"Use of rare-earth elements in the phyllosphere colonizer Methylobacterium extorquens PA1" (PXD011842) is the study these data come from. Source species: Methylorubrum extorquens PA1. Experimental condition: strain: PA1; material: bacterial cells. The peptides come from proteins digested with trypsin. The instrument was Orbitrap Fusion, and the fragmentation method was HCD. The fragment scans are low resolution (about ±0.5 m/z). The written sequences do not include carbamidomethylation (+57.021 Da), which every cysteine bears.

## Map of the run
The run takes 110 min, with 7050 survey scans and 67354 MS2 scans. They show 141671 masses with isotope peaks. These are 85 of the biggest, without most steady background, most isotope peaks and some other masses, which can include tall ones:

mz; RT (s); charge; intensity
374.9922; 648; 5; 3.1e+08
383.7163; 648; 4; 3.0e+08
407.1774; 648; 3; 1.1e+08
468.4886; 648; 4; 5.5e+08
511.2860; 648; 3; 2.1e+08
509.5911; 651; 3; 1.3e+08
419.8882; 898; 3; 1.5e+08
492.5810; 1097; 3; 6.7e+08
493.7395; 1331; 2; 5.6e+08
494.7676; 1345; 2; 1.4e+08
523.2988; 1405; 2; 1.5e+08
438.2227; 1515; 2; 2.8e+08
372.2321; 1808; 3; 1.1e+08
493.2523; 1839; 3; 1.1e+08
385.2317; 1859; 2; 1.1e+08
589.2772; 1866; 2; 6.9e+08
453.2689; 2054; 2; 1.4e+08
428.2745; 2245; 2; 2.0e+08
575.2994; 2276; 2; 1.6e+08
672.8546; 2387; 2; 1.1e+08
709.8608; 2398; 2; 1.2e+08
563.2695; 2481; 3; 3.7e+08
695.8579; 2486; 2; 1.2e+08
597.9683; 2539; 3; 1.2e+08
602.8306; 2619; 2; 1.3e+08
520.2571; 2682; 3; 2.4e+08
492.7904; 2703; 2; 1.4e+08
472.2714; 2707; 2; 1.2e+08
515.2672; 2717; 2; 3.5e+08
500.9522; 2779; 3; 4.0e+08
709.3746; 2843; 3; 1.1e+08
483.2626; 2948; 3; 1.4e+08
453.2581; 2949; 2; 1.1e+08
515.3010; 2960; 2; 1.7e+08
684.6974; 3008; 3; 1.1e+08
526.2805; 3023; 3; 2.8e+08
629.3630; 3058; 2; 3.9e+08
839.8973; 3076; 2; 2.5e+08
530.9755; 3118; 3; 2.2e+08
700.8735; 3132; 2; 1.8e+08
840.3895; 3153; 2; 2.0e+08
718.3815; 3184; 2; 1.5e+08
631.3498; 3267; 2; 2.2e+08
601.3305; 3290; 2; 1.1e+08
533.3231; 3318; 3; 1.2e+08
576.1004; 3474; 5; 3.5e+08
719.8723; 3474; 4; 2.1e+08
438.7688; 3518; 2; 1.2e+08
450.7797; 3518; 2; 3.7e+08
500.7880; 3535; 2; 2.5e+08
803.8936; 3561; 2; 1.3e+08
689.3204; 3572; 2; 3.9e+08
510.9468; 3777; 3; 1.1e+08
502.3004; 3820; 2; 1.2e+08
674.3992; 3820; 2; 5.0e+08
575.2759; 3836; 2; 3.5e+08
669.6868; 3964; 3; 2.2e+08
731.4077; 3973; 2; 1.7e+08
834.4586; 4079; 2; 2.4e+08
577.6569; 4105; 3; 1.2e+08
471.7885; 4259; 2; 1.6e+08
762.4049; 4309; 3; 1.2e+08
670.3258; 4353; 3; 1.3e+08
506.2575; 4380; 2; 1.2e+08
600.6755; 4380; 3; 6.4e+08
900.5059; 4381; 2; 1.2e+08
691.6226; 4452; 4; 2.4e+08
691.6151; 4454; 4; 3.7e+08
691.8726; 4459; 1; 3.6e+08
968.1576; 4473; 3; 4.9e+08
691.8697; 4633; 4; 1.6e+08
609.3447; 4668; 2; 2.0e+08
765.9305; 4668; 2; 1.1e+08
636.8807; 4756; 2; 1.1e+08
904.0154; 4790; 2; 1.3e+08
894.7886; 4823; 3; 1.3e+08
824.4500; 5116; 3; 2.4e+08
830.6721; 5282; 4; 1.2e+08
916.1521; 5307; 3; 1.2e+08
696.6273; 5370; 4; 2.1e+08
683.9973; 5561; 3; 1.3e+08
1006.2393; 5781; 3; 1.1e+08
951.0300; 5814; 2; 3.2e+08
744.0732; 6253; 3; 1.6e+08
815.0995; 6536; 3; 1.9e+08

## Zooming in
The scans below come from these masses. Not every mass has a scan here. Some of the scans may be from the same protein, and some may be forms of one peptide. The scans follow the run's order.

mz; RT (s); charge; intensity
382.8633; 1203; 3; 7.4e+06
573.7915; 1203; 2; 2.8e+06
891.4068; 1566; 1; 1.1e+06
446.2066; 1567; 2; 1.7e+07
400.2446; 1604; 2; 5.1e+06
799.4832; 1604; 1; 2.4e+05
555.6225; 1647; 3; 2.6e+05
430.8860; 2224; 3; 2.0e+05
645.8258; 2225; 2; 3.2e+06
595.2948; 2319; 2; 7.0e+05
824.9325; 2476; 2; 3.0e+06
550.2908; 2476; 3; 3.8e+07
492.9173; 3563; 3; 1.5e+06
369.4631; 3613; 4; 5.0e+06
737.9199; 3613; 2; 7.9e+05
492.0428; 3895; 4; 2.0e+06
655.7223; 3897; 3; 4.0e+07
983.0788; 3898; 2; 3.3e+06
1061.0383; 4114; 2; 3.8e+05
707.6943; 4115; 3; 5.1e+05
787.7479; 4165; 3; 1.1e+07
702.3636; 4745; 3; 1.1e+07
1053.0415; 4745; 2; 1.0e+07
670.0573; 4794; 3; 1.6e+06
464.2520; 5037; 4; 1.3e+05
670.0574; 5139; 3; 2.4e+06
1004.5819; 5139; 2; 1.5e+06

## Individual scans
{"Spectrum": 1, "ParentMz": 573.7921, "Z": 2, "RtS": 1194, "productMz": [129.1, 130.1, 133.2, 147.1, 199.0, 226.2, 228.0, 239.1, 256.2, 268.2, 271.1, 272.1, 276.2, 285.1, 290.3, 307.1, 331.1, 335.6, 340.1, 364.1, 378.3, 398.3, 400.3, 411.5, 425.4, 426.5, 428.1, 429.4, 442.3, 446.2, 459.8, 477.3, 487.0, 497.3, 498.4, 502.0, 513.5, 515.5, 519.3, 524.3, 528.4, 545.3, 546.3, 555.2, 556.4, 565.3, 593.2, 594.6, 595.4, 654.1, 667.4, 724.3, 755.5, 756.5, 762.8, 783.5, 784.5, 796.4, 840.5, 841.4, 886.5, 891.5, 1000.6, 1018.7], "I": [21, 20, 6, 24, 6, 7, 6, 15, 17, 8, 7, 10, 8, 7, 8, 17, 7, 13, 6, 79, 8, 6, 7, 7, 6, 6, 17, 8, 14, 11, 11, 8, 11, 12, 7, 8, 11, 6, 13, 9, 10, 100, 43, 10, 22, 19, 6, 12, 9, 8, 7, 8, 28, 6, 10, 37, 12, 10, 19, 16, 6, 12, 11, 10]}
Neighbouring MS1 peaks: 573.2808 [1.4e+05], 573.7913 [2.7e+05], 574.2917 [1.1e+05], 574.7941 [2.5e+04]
Peak labels: y1 +K 147.1, y2 +C 307.1, y3 +G 364.1, y4 +I 477.3, y8 891.5, y8^2 446.2, y9^2 +R 524.3, b2 +VR 256.2, b4 +EG 442.3, b7 +MPI 783.5, b8 +G 840.5, b9 +C 1000.6, y1-H2O 129.1, y2-NH3 290.3, b2-NH3 239.1, b4-NH3 425.4, b5-H2O 555.2, a5 545.3, b5-NH3 or y5-H2O 556.4, b7 13C 784.5
Potential peptides:
1. VREGMPIGCK (confidence 0.99)
Source protein: Large ribosomal subunit protein uL5 (rplE, A0A1S1P4W9, Methylorubrum extorquens)

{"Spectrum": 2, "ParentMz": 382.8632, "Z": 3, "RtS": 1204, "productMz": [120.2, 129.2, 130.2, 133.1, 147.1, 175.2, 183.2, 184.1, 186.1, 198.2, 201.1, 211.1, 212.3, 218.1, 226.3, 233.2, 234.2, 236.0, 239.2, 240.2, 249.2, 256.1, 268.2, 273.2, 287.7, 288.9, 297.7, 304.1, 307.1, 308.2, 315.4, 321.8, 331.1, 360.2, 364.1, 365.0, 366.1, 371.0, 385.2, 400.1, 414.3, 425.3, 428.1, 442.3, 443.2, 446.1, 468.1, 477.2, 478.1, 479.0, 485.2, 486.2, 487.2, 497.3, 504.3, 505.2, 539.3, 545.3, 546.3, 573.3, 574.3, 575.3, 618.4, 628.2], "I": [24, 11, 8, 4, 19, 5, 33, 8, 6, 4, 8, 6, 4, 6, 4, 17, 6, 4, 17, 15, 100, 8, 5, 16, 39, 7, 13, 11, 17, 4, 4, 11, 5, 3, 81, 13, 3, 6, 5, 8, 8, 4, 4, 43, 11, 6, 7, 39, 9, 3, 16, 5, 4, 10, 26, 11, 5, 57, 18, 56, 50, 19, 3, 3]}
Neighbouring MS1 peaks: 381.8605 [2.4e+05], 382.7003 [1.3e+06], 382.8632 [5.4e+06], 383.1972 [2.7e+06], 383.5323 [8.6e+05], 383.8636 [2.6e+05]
The same neutral mass as scan 1, in a different charge state and at about the same time. The peaks in common include scan 1's b2, b4, y1, y2, y3 and y4.
Peak labels: y1 +K 147.1, y2 +C 307.1, y3 +G 364.1, y4 +I 477.2, y5^2 +P 287.7, b2 +VR 256.1, b3 +E 385.2, b4 +G 442.3, b5 +M 573.3, b4-NH3 425.3, b2-NH3 or y4^2 239.2, y3 13C 365.0, b4 13C 443.2, y4 13C 478.1
Potential peptides:
1. VREGMPIGCK (confidence 0.99)
Source protein: Large ribosomal subunit protein uL5 (rplE, A0A1S1P4W9, Methylorubrum extorquens)

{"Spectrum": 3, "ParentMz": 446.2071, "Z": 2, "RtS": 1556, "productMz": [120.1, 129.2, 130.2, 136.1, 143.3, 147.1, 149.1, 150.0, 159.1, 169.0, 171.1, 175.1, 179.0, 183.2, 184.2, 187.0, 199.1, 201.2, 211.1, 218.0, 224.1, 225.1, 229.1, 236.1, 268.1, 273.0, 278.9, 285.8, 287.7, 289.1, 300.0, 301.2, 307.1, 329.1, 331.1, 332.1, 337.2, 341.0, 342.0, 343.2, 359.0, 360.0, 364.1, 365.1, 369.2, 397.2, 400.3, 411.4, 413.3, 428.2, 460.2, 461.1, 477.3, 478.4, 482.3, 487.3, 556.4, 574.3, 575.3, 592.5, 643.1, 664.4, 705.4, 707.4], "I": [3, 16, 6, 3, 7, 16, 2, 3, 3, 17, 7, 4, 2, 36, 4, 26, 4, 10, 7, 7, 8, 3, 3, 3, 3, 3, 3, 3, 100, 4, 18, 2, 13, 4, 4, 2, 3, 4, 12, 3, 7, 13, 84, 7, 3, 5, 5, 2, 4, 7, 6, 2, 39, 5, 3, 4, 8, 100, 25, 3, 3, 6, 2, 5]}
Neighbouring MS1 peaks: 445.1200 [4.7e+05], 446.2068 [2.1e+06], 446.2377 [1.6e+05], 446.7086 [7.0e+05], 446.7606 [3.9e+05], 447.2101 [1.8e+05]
Against scan 2, the neutral mass is about 255.17 Da lighter. The peaks in common include scan 2's y1, y2, y3, y4 and y5^2. Shifted by that mass: scan 2's b4 to 187.0 (b2 here).
Peak labels: y1 +K 147.1, y2 +C 307.1, y3 +G 364.1, y4 +I 477.3, y5 +P 574.3, y5^2 287.7, y6 +M 705.4, b2 +EG 187.0, y4-NH3 460.2, b2-H2O 169.0, b3-H2O 300.0, b4-H2O 397.2, a2 159.1, y3 13C 365.1, y4-NH3 13C 461.1, y4 13C 478.4, y5 13C 575.3
Potential peptides:
1. EGMPIGCK (confidence 0.99)
Source protein: Large ribosomal subunit protein uL5 (rplE, A0A1S1P4W9, Methylorubrum extorquens)

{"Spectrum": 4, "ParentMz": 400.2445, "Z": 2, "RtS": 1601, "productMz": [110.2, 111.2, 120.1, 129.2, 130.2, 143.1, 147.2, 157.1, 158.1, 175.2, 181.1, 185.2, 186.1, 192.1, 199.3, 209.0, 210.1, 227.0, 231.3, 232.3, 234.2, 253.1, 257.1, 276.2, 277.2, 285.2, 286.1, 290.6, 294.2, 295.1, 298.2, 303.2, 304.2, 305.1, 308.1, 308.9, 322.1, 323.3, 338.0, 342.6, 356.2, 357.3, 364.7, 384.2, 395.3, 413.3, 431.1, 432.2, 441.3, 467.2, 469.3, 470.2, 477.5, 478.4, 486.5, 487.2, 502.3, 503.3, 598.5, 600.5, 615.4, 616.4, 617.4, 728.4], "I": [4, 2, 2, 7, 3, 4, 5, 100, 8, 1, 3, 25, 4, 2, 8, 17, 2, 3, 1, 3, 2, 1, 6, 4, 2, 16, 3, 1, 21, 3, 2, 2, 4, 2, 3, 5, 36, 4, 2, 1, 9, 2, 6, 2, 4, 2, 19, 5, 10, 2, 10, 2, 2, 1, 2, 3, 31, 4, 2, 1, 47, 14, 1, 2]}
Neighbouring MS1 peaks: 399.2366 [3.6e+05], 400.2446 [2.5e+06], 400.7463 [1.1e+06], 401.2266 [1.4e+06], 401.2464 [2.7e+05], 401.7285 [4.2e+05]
Peak labels: y1 +K 147.2, y2 +F 294.2, y3 +H 431.1, y4 +A 502.3, y5 +L 615.4, y6 +L 728.4, y6^2 364.7, b2 +AL 185.2, b3 +L 298.2, y1-H2O 129.2, y2-H2O 276.2, a2 157.1, imm. H 110.2, y3 13C 432.2, y4 13C 503.3, y5 13C 616.4
Potential peptides:
1. ALLAHFK (confidence 0.99)
Source protein: Large ribosomal subunit protein uL5 (rplE, A0A1S1P4W9, Methylorubrum extorquens)

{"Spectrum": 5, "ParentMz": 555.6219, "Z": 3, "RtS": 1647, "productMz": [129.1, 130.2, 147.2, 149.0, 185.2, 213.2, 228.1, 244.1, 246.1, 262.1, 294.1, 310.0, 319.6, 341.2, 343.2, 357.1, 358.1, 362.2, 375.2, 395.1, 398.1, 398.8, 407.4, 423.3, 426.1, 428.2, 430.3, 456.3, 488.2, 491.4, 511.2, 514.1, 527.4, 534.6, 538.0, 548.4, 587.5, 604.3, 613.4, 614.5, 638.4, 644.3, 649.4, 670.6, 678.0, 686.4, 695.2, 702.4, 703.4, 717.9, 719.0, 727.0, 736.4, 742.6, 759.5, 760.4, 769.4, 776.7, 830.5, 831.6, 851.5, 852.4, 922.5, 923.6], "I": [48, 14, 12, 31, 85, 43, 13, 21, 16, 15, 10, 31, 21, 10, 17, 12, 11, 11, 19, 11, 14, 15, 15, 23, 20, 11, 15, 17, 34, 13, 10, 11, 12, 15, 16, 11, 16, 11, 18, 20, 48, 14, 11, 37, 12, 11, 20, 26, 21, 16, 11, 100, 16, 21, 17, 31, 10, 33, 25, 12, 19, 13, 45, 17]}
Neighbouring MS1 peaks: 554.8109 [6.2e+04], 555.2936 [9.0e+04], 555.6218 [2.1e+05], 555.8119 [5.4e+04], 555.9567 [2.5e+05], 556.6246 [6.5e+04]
Peak labels: y1 +K 147.2, y3 +SK 362.2, y5 +AD 548.4, y6 +T 649.4, y7 +S 736.4, y9 +GE 922.5, y10^2 +V 511.2, y12^2 +M[+15.9949]G 613.4, y13^2 +N 670.6, y14^2 +I 727.0, y15^2 +V 776.7, b2 +IV 213.2, b6 644.3, y1-H2O 129.1, b4-NH3 423.3, a2 185.2, y9 13C 923.6
Potential peptides:
1. IVINM[+15.9949]GVGESTADSKK (confidence 0.99)
Source protein: Large ribosomal subunit protein uL5 (rplE, A0A1S1P4W9, Methylorubrum extorquens)

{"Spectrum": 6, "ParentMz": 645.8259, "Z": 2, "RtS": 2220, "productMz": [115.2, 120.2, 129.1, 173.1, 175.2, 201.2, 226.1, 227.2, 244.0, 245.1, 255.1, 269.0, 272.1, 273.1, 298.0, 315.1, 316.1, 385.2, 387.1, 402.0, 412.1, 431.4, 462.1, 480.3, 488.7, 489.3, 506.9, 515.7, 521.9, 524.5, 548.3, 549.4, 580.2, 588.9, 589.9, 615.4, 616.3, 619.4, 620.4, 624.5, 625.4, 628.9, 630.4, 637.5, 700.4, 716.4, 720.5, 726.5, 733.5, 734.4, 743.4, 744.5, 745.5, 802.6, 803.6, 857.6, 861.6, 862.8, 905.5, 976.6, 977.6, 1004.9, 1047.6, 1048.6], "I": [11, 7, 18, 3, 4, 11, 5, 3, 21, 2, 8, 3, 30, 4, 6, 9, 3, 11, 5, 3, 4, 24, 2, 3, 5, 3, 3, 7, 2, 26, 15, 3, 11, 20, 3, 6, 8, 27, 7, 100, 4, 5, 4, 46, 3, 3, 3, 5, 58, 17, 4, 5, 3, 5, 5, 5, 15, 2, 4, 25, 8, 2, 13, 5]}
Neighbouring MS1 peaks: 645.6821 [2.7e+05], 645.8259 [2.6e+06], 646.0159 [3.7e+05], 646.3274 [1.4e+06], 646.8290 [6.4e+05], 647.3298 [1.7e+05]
Peak labels: y1 +R 175.2, y2 +P 272.1, y3 +I 385.2, y4 +Y 548.3, y5 +A 619.4, y6 +N 733.5, y7 +K 861.6, y7^2 431.4, y8 +D 976.6, y9 +A 1047.6, y9^2 524.5, y10^2 +E 588.9, b1 +[+43.0058]-A 115.2, b2 +E 244.0, b3 +A 315.1, b7 743.4, y2-NH3 255.1, y6-NH3 716.4, b2-H2O 226.1, b4-H2O 412.1, y4 13C 549.4, y5 13C 620.4, y6 13C 734.4, y8 13C 977.6, y9 13C 1048.6
Potential peptides:
1. [+43.0058]-AEADKNAYIPR (confidence 0.85)
Source protein: Large ribosomal subunit protein uL5 (rplE, A0A1S1P4W9, Methylorubrum extorquens)

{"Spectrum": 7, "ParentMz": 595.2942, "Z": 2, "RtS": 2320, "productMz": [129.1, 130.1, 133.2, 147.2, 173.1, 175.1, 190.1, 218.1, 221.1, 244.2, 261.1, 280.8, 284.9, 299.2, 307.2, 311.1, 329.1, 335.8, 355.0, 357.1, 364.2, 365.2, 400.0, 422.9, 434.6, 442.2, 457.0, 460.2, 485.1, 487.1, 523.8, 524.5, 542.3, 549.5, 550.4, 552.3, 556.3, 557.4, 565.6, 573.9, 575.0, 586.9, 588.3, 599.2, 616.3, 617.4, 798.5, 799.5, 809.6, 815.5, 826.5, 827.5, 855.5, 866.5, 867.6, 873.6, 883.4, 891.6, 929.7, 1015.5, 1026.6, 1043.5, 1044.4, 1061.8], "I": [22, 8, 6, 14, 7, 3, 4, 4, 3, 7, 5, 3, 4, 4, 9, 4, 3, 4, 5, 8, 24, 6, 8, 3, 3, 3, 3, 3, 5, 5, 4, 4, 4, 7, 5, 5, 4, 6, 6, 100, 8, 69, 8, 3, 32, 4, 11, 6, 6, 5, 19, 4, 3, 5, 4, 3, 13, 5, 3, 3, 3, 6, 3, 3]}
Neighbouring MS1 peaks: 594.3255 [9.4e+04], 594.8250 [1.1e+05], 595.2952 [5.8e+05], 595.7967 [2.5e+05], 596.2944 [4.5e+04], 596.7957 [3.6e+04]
Against scan 1, this peptide measures about 43.00 Da heavier. Recurring here: that scan's y1, y2 and y3. Shifted by that mass: scan 1's b2 to 299.2, b7 to 826.5, b8 to 883.4, b9 to 1043.5.
Peak labels: y1 +K 147.2, y2 +C 307.2, y3 +G 364.2, b2 +[+43.0058]-VR 299.2, b5 +EGM 616.3, b7 +PI 826.5, b8 +G 883.4, b9 +C 1043.5, y1-H2O 129.1, y5-H2O 556.3, y5-NH3 557.4, b5-NH3 599.2, b8-NH3 866.5, a5 588.3, a7 798.5, a8 855.5, a9 1015.5, y3 13C 365.2, b5 13C 617.4, b7 13C 827.5, b9 13C 1044.4
Potential peptides:
1. [+43.0058]-VREGMPIGCK (confidence 0.85)
Source protein: Large ribosomal subunit protein uL5 (rplE, A0A1S1P4W9, Methylorubrum extorquens)

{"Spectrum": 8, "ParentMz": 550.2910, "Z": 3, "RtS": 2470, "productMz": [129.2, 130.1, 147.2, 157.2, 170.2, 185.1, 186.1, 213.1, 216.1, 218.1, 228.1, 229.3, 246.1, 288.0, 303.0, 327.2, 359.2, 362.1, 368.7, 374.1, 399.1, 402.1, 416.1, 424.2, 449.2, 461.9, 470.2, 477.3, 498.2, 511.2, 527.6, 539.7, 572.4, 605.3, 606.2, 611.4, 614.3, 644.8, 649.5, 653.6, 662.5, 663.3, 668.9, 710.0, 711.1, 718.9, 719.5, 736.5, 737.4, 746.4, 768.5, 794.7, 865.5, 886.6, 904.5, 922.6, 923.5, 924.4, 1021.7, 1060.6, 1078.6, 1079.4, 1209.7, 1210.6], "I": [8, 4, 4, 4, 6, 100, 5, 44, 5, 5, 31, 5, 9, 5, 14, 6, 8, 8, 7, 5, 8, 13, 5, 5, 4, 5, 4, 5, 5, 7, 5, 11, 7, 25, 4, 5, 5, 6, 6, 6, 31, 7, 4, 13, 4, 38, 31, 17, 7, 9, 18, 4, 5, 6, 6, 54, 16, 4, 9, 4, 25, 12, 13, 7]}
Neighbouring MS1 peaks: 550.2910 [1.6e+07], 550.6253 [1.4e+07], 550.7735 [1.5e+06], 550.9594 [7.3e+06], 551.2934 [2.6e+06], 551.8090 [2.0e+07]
Compared with scan 5, the neutral mass is about 15.99 Da lighter. Shared peaks include scan 5's b2, y1, y6, y7 and y9. Shifted by that mass, divided by the ion's charge: that scan's y12^2 to 605.3, y13^2 to 662.5, y14^2 to 718.9, y15^2 to 768.5.
Peak labels: y1 +K 147.2, y4 +DSK 477.3, y6 +TA 649.5, y7 +S 736.5, y7^2 368.7, y8 +E 865.5, y9 +G 922.6, y9^2 461.9, y10 +V 1021.7, y11 +G 1078.6, y11^2 539.7, y12 +M 1209.7, y12^2 605.3, y13^2 +N 662.5, y14^2 +I 718.9, y15^2 +V 768.5, b2 +IV 213.1, y1-H2O 129.2, y9-H2O 904.5, y11-H2O 1060.6, y14-H2O^2 710.0, b6-NH3 611.4, a2 185.1, y7 13C 737.4, y9 13C 923.5, y12 13C 1210.6
Potential peptides:
1. IVINMGVGESTADSKK (confidence 0.99)
Source protein: Large ribosomal subunit protein uL5 (rplE, A0A1S1P4W9, Methylorubrum extorquens)

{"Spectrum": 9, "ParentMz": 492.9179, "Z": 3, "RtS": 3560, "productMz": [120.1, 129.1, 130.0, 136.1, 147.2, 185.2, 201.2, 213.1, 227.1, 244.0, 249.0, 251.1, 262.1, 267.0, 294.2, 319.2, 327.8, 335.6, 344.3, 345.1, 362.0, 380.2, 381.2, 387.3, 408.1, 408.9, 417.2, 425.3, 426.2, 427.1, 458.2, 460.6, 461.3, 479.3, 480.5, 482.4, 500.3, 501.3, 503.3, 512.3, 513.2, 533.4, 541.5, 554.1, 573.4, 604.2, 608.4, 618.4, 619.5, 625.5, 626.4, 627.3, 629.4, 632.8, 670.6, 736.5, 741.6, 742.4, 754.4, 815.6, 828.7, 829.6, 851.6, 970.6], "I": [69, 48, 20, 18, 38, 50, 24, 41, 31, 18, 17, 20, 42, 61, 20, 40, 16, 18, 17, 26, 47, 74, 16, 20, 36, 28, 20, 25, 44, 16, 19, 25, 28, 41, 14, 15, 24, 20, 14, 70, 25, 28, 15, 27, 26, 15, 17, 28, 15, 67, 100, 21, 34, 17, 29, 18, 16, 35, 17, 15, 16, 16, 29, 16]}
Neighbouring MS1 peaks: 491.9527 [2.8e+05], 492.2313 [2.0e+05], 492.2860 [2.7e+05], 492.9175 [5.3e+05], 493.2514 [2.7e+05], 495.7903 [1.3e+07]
Peak labels: y1 +K 147.2, y2 +D 262.1, y3 +Y 425.3, y4 +S 512.3, y5 +I 625.5, y6 +E 754.4, y7 +P 851.6, y7^2 426.2, b2 +EH 267.0, b3 +L 380.2, b4 +V 479.3, b5 +F 626.4, b6^2 +P 362.0, y1-H2O 129.1, b4-H2O 461.3, imm. F 120.1, imm. Y 136.1, b3 13C 381.2, y4 13C 513.2, b5 13C 627.3
Potential peptides:
1. EHLVFPEISYDK (confidence 0.99)
Source protein: Large ribosomal subunit protein uL5 (rplE, A0A1S1P4W9, Methylorubrum extorquens)

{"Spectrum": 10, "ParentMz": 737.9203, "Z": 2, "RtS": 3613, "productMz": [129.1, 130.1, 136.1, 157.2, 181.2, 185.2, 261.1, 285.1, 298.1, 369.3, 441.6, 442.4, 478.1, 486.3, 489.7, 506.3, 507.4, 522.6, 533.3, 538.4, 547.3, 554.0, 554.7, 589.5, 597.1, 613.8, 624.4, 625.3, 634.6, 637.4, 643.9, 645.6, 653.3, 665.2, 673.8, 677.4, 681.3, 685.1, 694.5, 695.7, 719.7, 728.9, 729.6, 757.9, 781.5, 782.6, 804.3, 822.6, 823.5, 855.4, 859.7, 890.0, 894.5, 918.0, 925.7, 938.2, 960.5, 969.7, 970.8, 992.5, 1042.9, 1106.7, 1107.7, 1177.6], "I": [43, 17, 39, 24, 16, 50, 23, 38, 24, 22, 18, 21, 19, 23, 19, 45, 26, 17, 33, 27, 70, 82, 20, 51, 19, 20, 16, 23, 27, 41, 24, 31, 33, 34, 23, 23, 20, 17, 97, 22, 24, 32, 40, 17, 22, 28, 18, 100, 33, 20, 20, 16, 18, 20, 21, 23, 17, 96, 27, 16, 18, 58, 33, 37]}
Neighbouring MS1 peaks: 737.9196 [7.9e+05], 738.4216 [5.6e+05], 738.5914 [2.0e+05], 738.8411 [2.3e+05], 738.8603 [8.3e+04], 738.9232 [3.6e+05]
Against scan 4, the neutral mass is about 675.35 Da heavier. Recurring here: that scan's b2 and b3. Moved by the same mass: scan 4's y1 to 822.6 (y6 here), y2 to 969.7 (y7 here), y3 to 1106.7 (y8 here), y4 to 1177.6 (y9 here).
Peak labels: y4 547.3, y5 +F 694.5, y6 +K 822.6, y7 +F 969.7, y8 +H 1106.7, y8^2 554.0, y9 +A 1177.6, y9^2 589.5, b2 +AL 185.2, b3 +L 298.1, b4 +A 369.3, b5 +H 506.3, b6 +F 653.3, b7 +K 781.5, b11^2 665.2, y1-H2O 129.1, y2-H2O 285.1, y5-NH3 677.4, a2 157.2, p-H2O^2 728.9, y6 13C 823.5, y7 13C 970.8, y8 13C 1107.7
Potential peptides:
1. ALLAHFKFPFRQ (confidence 0.99)
Source protein: Large ribosomal subunit protein uL5 (rplE, A0A1S1P4W9, Methylorubrum extorquens)

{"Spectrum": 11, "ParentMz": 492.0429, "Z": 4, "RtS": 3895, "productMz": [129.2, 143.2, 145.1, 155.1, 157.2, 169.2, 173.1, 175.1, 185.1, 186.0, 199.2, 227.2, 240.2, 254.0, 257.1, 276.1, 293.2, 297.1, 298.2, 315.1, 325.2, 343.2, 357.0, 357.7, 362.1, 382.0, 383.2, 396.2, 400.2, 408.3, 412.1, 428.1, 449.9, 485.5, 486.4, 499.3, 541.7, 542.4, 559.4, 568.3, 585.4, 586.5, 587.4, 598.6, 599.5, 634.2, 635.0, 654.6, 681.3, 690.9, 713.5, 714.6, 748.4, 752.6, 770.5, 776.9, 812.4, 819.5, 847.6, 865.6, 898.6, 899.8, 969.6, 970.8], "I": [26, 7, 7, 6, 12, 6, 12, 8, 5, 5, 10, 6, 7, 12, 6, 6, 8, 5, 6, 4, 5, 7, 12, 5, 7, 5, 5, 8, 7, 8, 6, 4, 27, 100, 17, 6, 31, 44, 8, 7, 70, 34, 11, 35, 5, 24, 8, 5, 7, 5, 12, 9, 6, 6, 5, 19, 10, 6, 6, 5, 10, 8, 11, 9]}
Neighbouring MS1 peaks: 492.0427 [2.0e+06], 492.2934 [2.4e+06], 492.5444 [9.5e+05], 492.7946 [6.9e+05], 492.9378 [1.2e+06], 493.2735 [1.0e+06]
Peak labels: y1 +R 175.1, y5 585.4, y5^2 293.2, y6 +K 713.5, y8 +GQ 898.6, y8^2 449.9, y9 +A 969.6, y9^2 485.5, y11^2 +LI 598.6, y12^2 +A 634.2, y15^2 +GDL 776.9, y16^2 +A 812.4, y17^2 +A 847.6, b2 +AT 173.1, b4 +VA 343.2, b9 770.5, y1-H2O 157.2, b4-H2O 325.2, b5-H2O 396.2, a2 145.1, y10^2 or y16^3 541.7, y5 13C 586.5
Potential peptides:
1. ATVAAGDLALIAGQKPVITR (confidence 0.99)
Source protein: Large ribosomal subunit protein uL5 (rplE, A0A1S1P4W9, Methylorubrum extorquens)

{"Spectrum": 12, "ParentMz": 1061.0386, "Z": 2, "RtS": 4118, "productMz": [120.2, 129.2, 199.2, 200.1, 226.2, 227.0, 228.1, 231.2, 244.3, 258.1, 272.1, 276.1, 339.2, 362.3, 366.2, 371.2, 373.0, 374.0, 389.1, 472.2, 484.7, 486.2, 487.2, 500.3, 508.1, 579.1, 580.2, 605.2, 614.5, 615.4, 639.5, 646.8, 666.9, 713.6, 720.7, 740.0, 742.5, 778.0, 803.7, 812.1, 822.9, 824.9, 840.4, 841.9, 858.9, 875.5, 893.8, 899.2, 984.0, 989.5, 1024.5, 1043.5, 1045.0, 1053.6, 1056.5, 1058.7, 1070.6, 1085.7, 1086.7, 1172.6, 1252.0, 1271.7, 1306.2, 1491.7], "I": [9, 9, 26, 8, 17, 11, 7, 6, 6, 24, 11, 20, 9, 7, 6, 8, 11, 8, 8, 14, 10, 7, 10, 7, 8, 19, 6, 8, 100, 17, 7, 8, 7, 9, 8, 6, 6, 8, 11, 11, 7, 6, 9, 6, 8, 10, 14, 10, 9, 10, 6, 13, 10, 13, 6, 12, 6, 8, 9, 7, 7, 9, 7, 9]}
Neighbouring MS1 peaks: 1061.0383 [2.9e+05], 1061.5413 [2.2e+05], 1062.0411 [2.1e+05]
Peak labels: y2 +EK 276.1, y3 +I 389.1, y5 +PQ 614.5, y6 +V 713.6, y9 +PM[+15.9949]Q 1085.7, y1-H2O 129.2, y2-H2O 258.1, y3-H2O 371.2, y4-NH3 500.3, a2 199.2, imm. F 120.2, y5 13C 615.4
Potential peptides:
1. LIEQFGYANPM[+15.9949]QVPQIEK (confidence 0.90)
Source protein: Large ribosomal subunit protein uL5 (rplE, A0A1S1P4W9, Methylorubrum extorquens)

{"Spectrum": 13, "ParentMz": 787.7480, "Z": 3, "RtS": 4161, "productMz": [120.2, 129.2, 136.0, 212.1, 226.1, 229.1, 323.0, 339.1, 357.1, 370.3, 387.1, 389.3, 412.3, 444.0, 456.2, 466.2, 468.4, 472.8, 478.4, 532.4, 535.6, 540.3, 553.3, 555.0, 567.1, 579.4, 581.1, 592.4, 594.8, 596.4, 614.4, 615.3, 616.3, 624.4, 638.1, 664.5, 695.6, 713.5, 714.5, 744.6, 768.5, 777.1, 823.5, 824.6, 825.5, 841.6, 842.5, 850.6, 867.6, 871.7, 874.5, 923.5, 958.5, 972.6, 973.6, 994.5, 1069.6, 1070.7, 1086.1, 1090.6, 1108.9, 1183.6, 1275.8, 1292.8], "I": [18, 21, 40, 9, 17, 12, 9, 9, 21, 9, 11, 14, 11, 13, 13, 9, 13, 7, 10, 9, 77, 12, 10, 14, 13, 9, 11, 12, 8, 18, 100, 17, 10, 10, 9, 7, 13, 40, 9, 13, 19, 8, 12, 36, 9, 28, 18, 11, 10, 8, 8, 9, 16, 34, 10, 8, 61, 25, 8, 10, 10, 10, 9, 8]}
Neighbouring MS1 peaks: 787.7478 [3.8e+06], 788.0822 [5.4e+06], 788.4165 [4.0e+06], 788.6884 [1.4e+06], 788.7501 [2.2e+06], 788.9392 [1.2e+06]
Relative to scan 12, this peptide measures about 240.16 Da heavier. Recurring here: scan 12's y3, y5 and y6.
Peak labels: y3 +IEK 389.3, y5 +PQ 614.4, y6 +V 713.5, y7 +Q 841.6, y8 +M 972.6, y9 +P 1069.6, y9^2 535.6, y10 +N 1183.6, y10^2 592.4, b3 +QKL 370.3, b8^2 472.8, b11 +YAN 1292.8, b12^2 +P 695.6, b15^2 +MQV 874.5, y5-H2O 596.4, y7-H2O 823.5, y7-NH3 824.6, b9-NH3 1090.6, b11-H2O^2 638.1, a2 229.1, y1-H2O or b2^2 129.2, imm. F 120.2, imm. Y 136.0, y5 13C 615.3, y6 13C 714.5, y7-NH3 13C 825.5, y7 13C 842.5, y8 13C 973.6, y9 13C 1070.7
Potential peptides:
1. QKLIEQFGYANPMQVPQIEK (confidence 0.99)
Source protein: Large ribosomal subunit protein uL5 (rplE, A0A1S1P4W9, Methylorubrum extorquens)

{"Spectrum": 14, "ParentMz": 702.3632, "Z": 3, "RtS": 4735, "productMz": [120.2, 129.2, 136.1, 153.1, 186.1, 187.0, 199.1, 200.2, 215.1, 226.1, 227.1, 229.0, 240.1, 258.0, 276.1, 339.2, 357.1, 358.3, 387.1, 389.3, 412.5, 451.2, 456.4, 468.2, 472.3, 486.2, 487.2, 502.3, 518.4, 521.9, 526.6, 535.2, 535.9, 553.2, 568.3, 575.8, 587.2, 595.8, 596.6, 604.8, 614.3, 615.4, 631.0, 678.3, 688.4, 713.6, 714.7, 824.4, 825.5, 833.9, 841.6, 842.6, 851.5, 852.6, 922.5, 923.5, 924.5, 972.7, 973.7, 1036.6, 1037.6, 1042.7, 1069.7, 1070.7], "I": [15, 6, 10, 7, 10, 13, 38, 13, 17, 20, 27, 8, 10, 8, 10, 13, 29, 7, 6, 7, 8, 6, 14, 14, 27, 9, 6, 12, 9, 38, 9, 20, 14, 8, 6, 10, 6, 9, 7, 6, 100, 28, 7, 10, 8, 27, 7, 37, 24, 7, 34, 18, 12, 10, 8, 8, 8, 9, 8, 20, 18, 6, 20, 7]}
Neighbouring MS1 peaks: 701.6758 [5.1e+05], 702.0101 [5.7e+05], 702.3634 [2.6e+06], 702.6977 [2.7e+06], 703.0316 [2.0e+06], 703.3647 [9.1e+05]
Compared with scan 12, this peptide measures about 15.99 Da lighter. The peaks in common include scan 12's y2, y3, y5 and y6. Shifted by that mass: scan 12's y9 to 1069.7.
Peak labels: y2 +EK 276.1, y3 +I 389.3, y5 +PQ 614.3, y6 +V 713.6, y7 +Q 841.6, y8 +M 972.7, y9 +P 1069.7, y9^2 535.2, b2 +LI 227.1, b6 688.4, b7 +Y 851.5, b8 +A 922.5, b9 +N 1036.6, y1-H2O 129.2, y7-NH3 824.4, y9-H2O^2 526.6, a2 199.1, a4 456.4, imm. F 120.2, imm. Y 136.1, y5 13C 615.4, y6 13C 714.7, y7-NH3 13C 825.5, y7 13C 842.6, y9 13C 1070.7
Potential peptides:
1. LIEQFGYANPMQVPQIEK (confidence 0.99)
Source protein: Large ribosomal subunit protein uL5 (rplE, A0A1S1P4W9, Methylorubrum extorquens)

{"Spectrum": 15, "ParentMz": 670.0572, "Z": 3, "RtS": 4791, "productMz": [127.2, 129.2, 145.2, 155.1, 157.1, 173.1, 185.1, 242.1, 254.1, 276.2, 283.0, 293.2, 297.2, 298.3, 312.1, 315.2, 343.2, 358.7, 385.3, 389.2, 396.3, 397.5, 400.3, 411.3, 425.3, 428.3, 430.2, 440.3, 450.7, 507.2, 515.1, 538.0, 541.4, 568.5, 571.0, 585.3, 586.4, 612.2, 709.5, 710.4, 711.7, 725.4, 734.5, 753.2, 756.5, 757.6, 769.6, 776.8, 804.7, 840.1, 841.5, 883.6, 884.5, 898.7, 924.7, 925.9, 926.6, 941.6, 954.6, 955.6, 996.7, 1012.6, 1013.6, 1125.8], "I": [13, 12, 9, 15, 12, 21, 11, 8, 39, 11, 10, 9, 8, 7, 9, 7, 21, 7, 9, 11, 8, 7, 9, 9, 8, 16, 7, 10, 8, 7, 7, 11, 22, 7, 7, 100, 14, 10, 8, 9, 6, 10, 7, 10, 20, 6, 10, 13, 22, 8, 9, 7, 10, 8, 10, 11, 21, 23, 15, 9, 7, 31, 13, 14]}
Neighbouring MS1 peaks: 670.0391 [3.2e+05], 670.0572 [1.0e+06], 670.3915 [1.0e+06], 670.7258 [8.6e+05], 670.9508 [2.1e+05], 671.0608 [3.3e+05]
Compared with scan 11, the neutral mass is about 43.01 Da heavier. Shared peaks include scan 11's b2, b4, y5 and y5^2. Moved by the same mass: scan 11's y6 to 756.5, y8 to 941.6, y9 to 1012.6.
Peak labels: y2 +TR 276.2, y3 +I 389.2, y5 +PV 585.3, y5^2 293.2, y6 +K[+43.0058] 756.5, y7 +Q 884.5, y8 +G 941.6, y9 +A 1012.6, y10 +I 1125.8, y14^2 769.6, b2 +AT 173.1, b4 +VA 343.2, b10 883.6, b11 +I 996.7, b2-H2O 155.1, b3-H2O 254.1, b5-H2O 396.3, a2 145.2, a4 315.2, y6 13C 757.6, y9 13C 1013.6
Potential peptides:
1. ATVAAGDLALIAGQK[+43.0058]PVITR (confidence 0.90)
Source protein: Large ribosomal subunit protein uL5 (rplE, A0A1S1P4W9, Methylorubrum extorquens)

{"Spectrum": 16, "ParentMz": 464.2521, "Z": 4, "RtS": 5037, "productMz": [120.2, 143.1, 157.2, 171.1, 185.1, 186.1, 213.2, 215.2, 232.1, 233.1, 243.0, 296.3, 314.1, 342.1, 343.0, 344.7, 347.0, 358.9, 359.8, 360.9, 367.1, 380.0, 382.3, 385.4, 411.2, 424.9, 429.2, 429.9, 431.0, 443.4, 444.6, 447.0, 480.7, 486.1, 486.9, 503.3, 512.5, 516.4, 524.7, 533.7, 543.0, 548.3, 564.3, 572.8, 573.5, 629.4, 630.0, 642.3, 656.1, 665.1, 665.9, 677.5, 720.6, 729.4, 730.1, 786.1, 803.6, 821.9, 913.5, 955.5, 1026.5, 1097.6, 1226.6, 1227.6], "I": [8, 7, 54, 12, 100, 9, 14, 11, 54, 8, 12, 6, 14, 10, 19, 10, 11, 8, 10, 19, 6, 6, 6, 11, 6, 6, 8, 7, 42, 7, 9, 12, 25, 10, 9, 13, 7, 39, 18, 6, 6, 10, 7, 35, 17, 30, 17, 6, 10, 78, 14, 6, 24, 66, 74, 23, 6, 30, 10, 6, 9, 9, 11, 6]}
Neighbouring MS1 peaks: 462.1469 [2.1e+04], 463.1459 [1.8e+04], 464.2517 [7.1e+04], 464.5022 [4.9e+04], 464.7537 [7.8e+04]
Peak labels: y2 +GR 232.1, y3 +D 347.0, y4 +R 503.3, y8^2 516.4, y8^3 344.7, y9^2 +L 572.8, y9^3 382.3, y10^2 +I 629.4, y11^2 +A 665.1, y12^2 +E 729.4, y13^2 +L 786.1, y14^2 +A 821.9, y14^3 548.3, b2 +IV 213.2, y1-H2O 157.2, y2-NH3 215.2, y4-NH3 486.1, y12-H2O^2 720.6, a2 185.1, b9^2 or y12-H2O^3 480.7, imm. F 120.2
Potential peptides:
1. IVALEAILHEFDRDGR (confidence 0.99)
Source protein: Uncharacterized protein (BK022_10150, A0A1S1P662, Methylorubrum extorquens)

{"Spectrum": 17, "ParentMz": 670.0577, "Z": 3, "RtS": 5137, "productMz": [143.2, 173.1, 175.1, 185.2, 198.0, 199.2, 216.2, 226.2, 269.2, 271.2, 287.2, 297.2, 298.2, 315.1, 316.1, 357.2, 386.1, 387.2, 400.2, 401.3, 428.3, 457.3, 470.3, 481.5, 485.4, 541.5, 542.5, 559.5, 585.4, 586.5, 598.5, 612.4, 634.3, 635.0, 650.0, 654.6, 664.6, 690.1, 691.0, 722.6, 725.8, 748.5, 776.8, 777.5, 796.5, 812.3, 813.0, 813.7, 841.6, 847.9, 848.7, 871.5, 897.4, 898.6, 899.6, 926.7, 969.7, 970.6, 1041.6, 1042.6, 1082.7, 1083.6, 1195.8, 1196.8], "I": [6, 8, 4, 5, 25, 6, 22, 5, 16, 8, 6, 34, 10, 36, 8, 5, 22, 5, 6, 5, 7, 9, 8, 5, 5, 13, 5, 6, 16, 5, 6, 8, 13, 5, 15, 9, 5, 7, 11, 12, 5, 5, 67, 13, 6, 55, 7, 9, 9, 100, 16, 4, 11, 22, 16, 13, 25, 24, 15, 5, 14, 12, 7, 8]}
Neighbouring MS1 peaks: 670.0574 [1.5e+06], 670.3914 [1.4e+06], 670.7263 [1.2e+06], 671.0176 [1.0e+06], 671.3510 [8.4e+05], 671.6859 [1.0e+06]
Compared with scan 11, this peptide measures about 43.01 Da heavier. Shared peaks include scan 11's y5, y8, y9, y9^2, y12^2, y15^2, y16^2 and y17^2. Moved by the same mass: scan 11's b2 to 216.2, b4 to 386.1, b9 to 813.7.
Peak labels: y1 +R 175.1, y5 585.4, y7 +QK 841.6, y8 +G 898.6, y9 +A 969.7, y9^2 485.4, y10 +I 1082.7, y11 +L 1195.8, y12^2 +A 634.3, y15^2 +GDL 776.8, y16^2 +A 812.3, y17^2 +A 847.9, y18^2 +V 897.4, b2 +[+43.0058]-AT 216.2, b3 +V 315.1, b4 +A 386.1, b5 +A 457.3, b9 813.7, b10 +L 926.7, y4-H2O 470.3, b2-H2O 198.0, b3-H2O 297.2, a3 287.2, b4 13C 387.2, y5 13C 586.5, y8 13C 899.6, y10 13C 1083.6
Potential peptides:
1. [+43.0058]-ATVAAGDLALIAGQKPVITR (confidence 0.85)
Source protein: Large ribosomal subunit protein uL5 (rplE, A0A1S1P4W9, Methylorubrum extorquens)

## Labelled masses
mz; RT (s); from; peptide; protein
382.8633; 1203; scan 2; VREGMPIGCK; rplE
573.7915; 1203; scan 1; VREGMPIGCK; rplE
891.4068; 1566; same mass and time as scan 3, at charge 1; EGMPIGCK; rplE
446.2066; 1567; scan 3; EGMPIGCK; rplE
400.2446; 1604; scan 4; ALLAHFK; rplE
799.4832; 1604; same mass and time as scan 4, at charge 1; ALLAHFK; rplE
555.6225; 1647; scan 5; IVINM[+15.9949]GVGESTADSKK; rplE
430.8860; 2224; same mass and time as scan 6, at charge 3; [+43.0058]-AEADKNAYIPR; rplE
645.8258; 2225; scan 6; [+43.0058]-AEADKNAYIPR; rplE
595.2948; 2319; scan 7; [+43.0058]-VREGMPIGCK; rplE
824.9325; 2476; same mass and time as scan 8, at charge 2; IVINMGVGESTADSKK; rplE
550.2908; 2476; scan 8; IVINMGVGESTADSKK; rplE
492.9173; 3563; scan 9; EHLVFPEISYDK; rplE
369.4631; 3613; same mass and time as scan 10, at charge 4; ALLAHFKFPFRQ; rplE
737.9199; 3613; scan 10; ALLAHFKFPFRQ; rplE
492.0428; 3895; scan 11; ATVAAGDLALIAGQKPVITR; rplE
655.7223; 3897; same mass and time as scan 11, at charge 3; ATVAAGDLALIAGQKPVITR; rplE
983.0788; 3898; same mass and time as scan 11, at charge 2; ATVAAGDLALIAGQKPVITR; rplE
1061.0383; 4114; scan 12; LIEQFGYANPM[+15.9949]QVPQIEK; rplE
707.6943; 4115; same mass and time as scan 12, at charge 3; LIEQFGYANPM[+15.9949]QVPQIEK; rplE
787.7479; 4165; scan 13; QKLIEQFGYANPMQVPQIEK; rplE
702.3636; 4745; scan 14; LIEQFGYANPMQVPQIEK; rplE
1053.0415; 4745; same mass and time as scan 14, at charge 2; LIEQFGYANPMQVPQIEK; rplE
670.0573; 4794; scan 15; ATVAAGDLALIAGQK[+43.0058]PVITR; rplE
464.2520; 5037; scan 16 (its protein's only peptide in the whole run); IVALEAILHEFDRDGR; Uncharacterized protein (A0A1S1P662) (rests on one peptide)
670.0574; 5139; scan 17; [+43.0058]-ATVAAGDLALIAGQKPVITR; rplE
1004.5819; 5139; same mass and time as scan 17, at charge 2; [+43.0058]-ATVAAGDLALIAGQKPVITR; rplE

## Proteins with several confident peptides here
- Scans 1, 2, 3, 4, 5, 6, 7, 8, 9, 10, 11, 12, 13, 14, 15 and 17: 10 peptides of Large ribosomal subunit protein uL5 (rplE, A0A1S1P4W9, Methylorubrum extorquens). These scans cover residues 2-12, 23-78, 88-97, 143-154 and 177-188 of its 188 residues.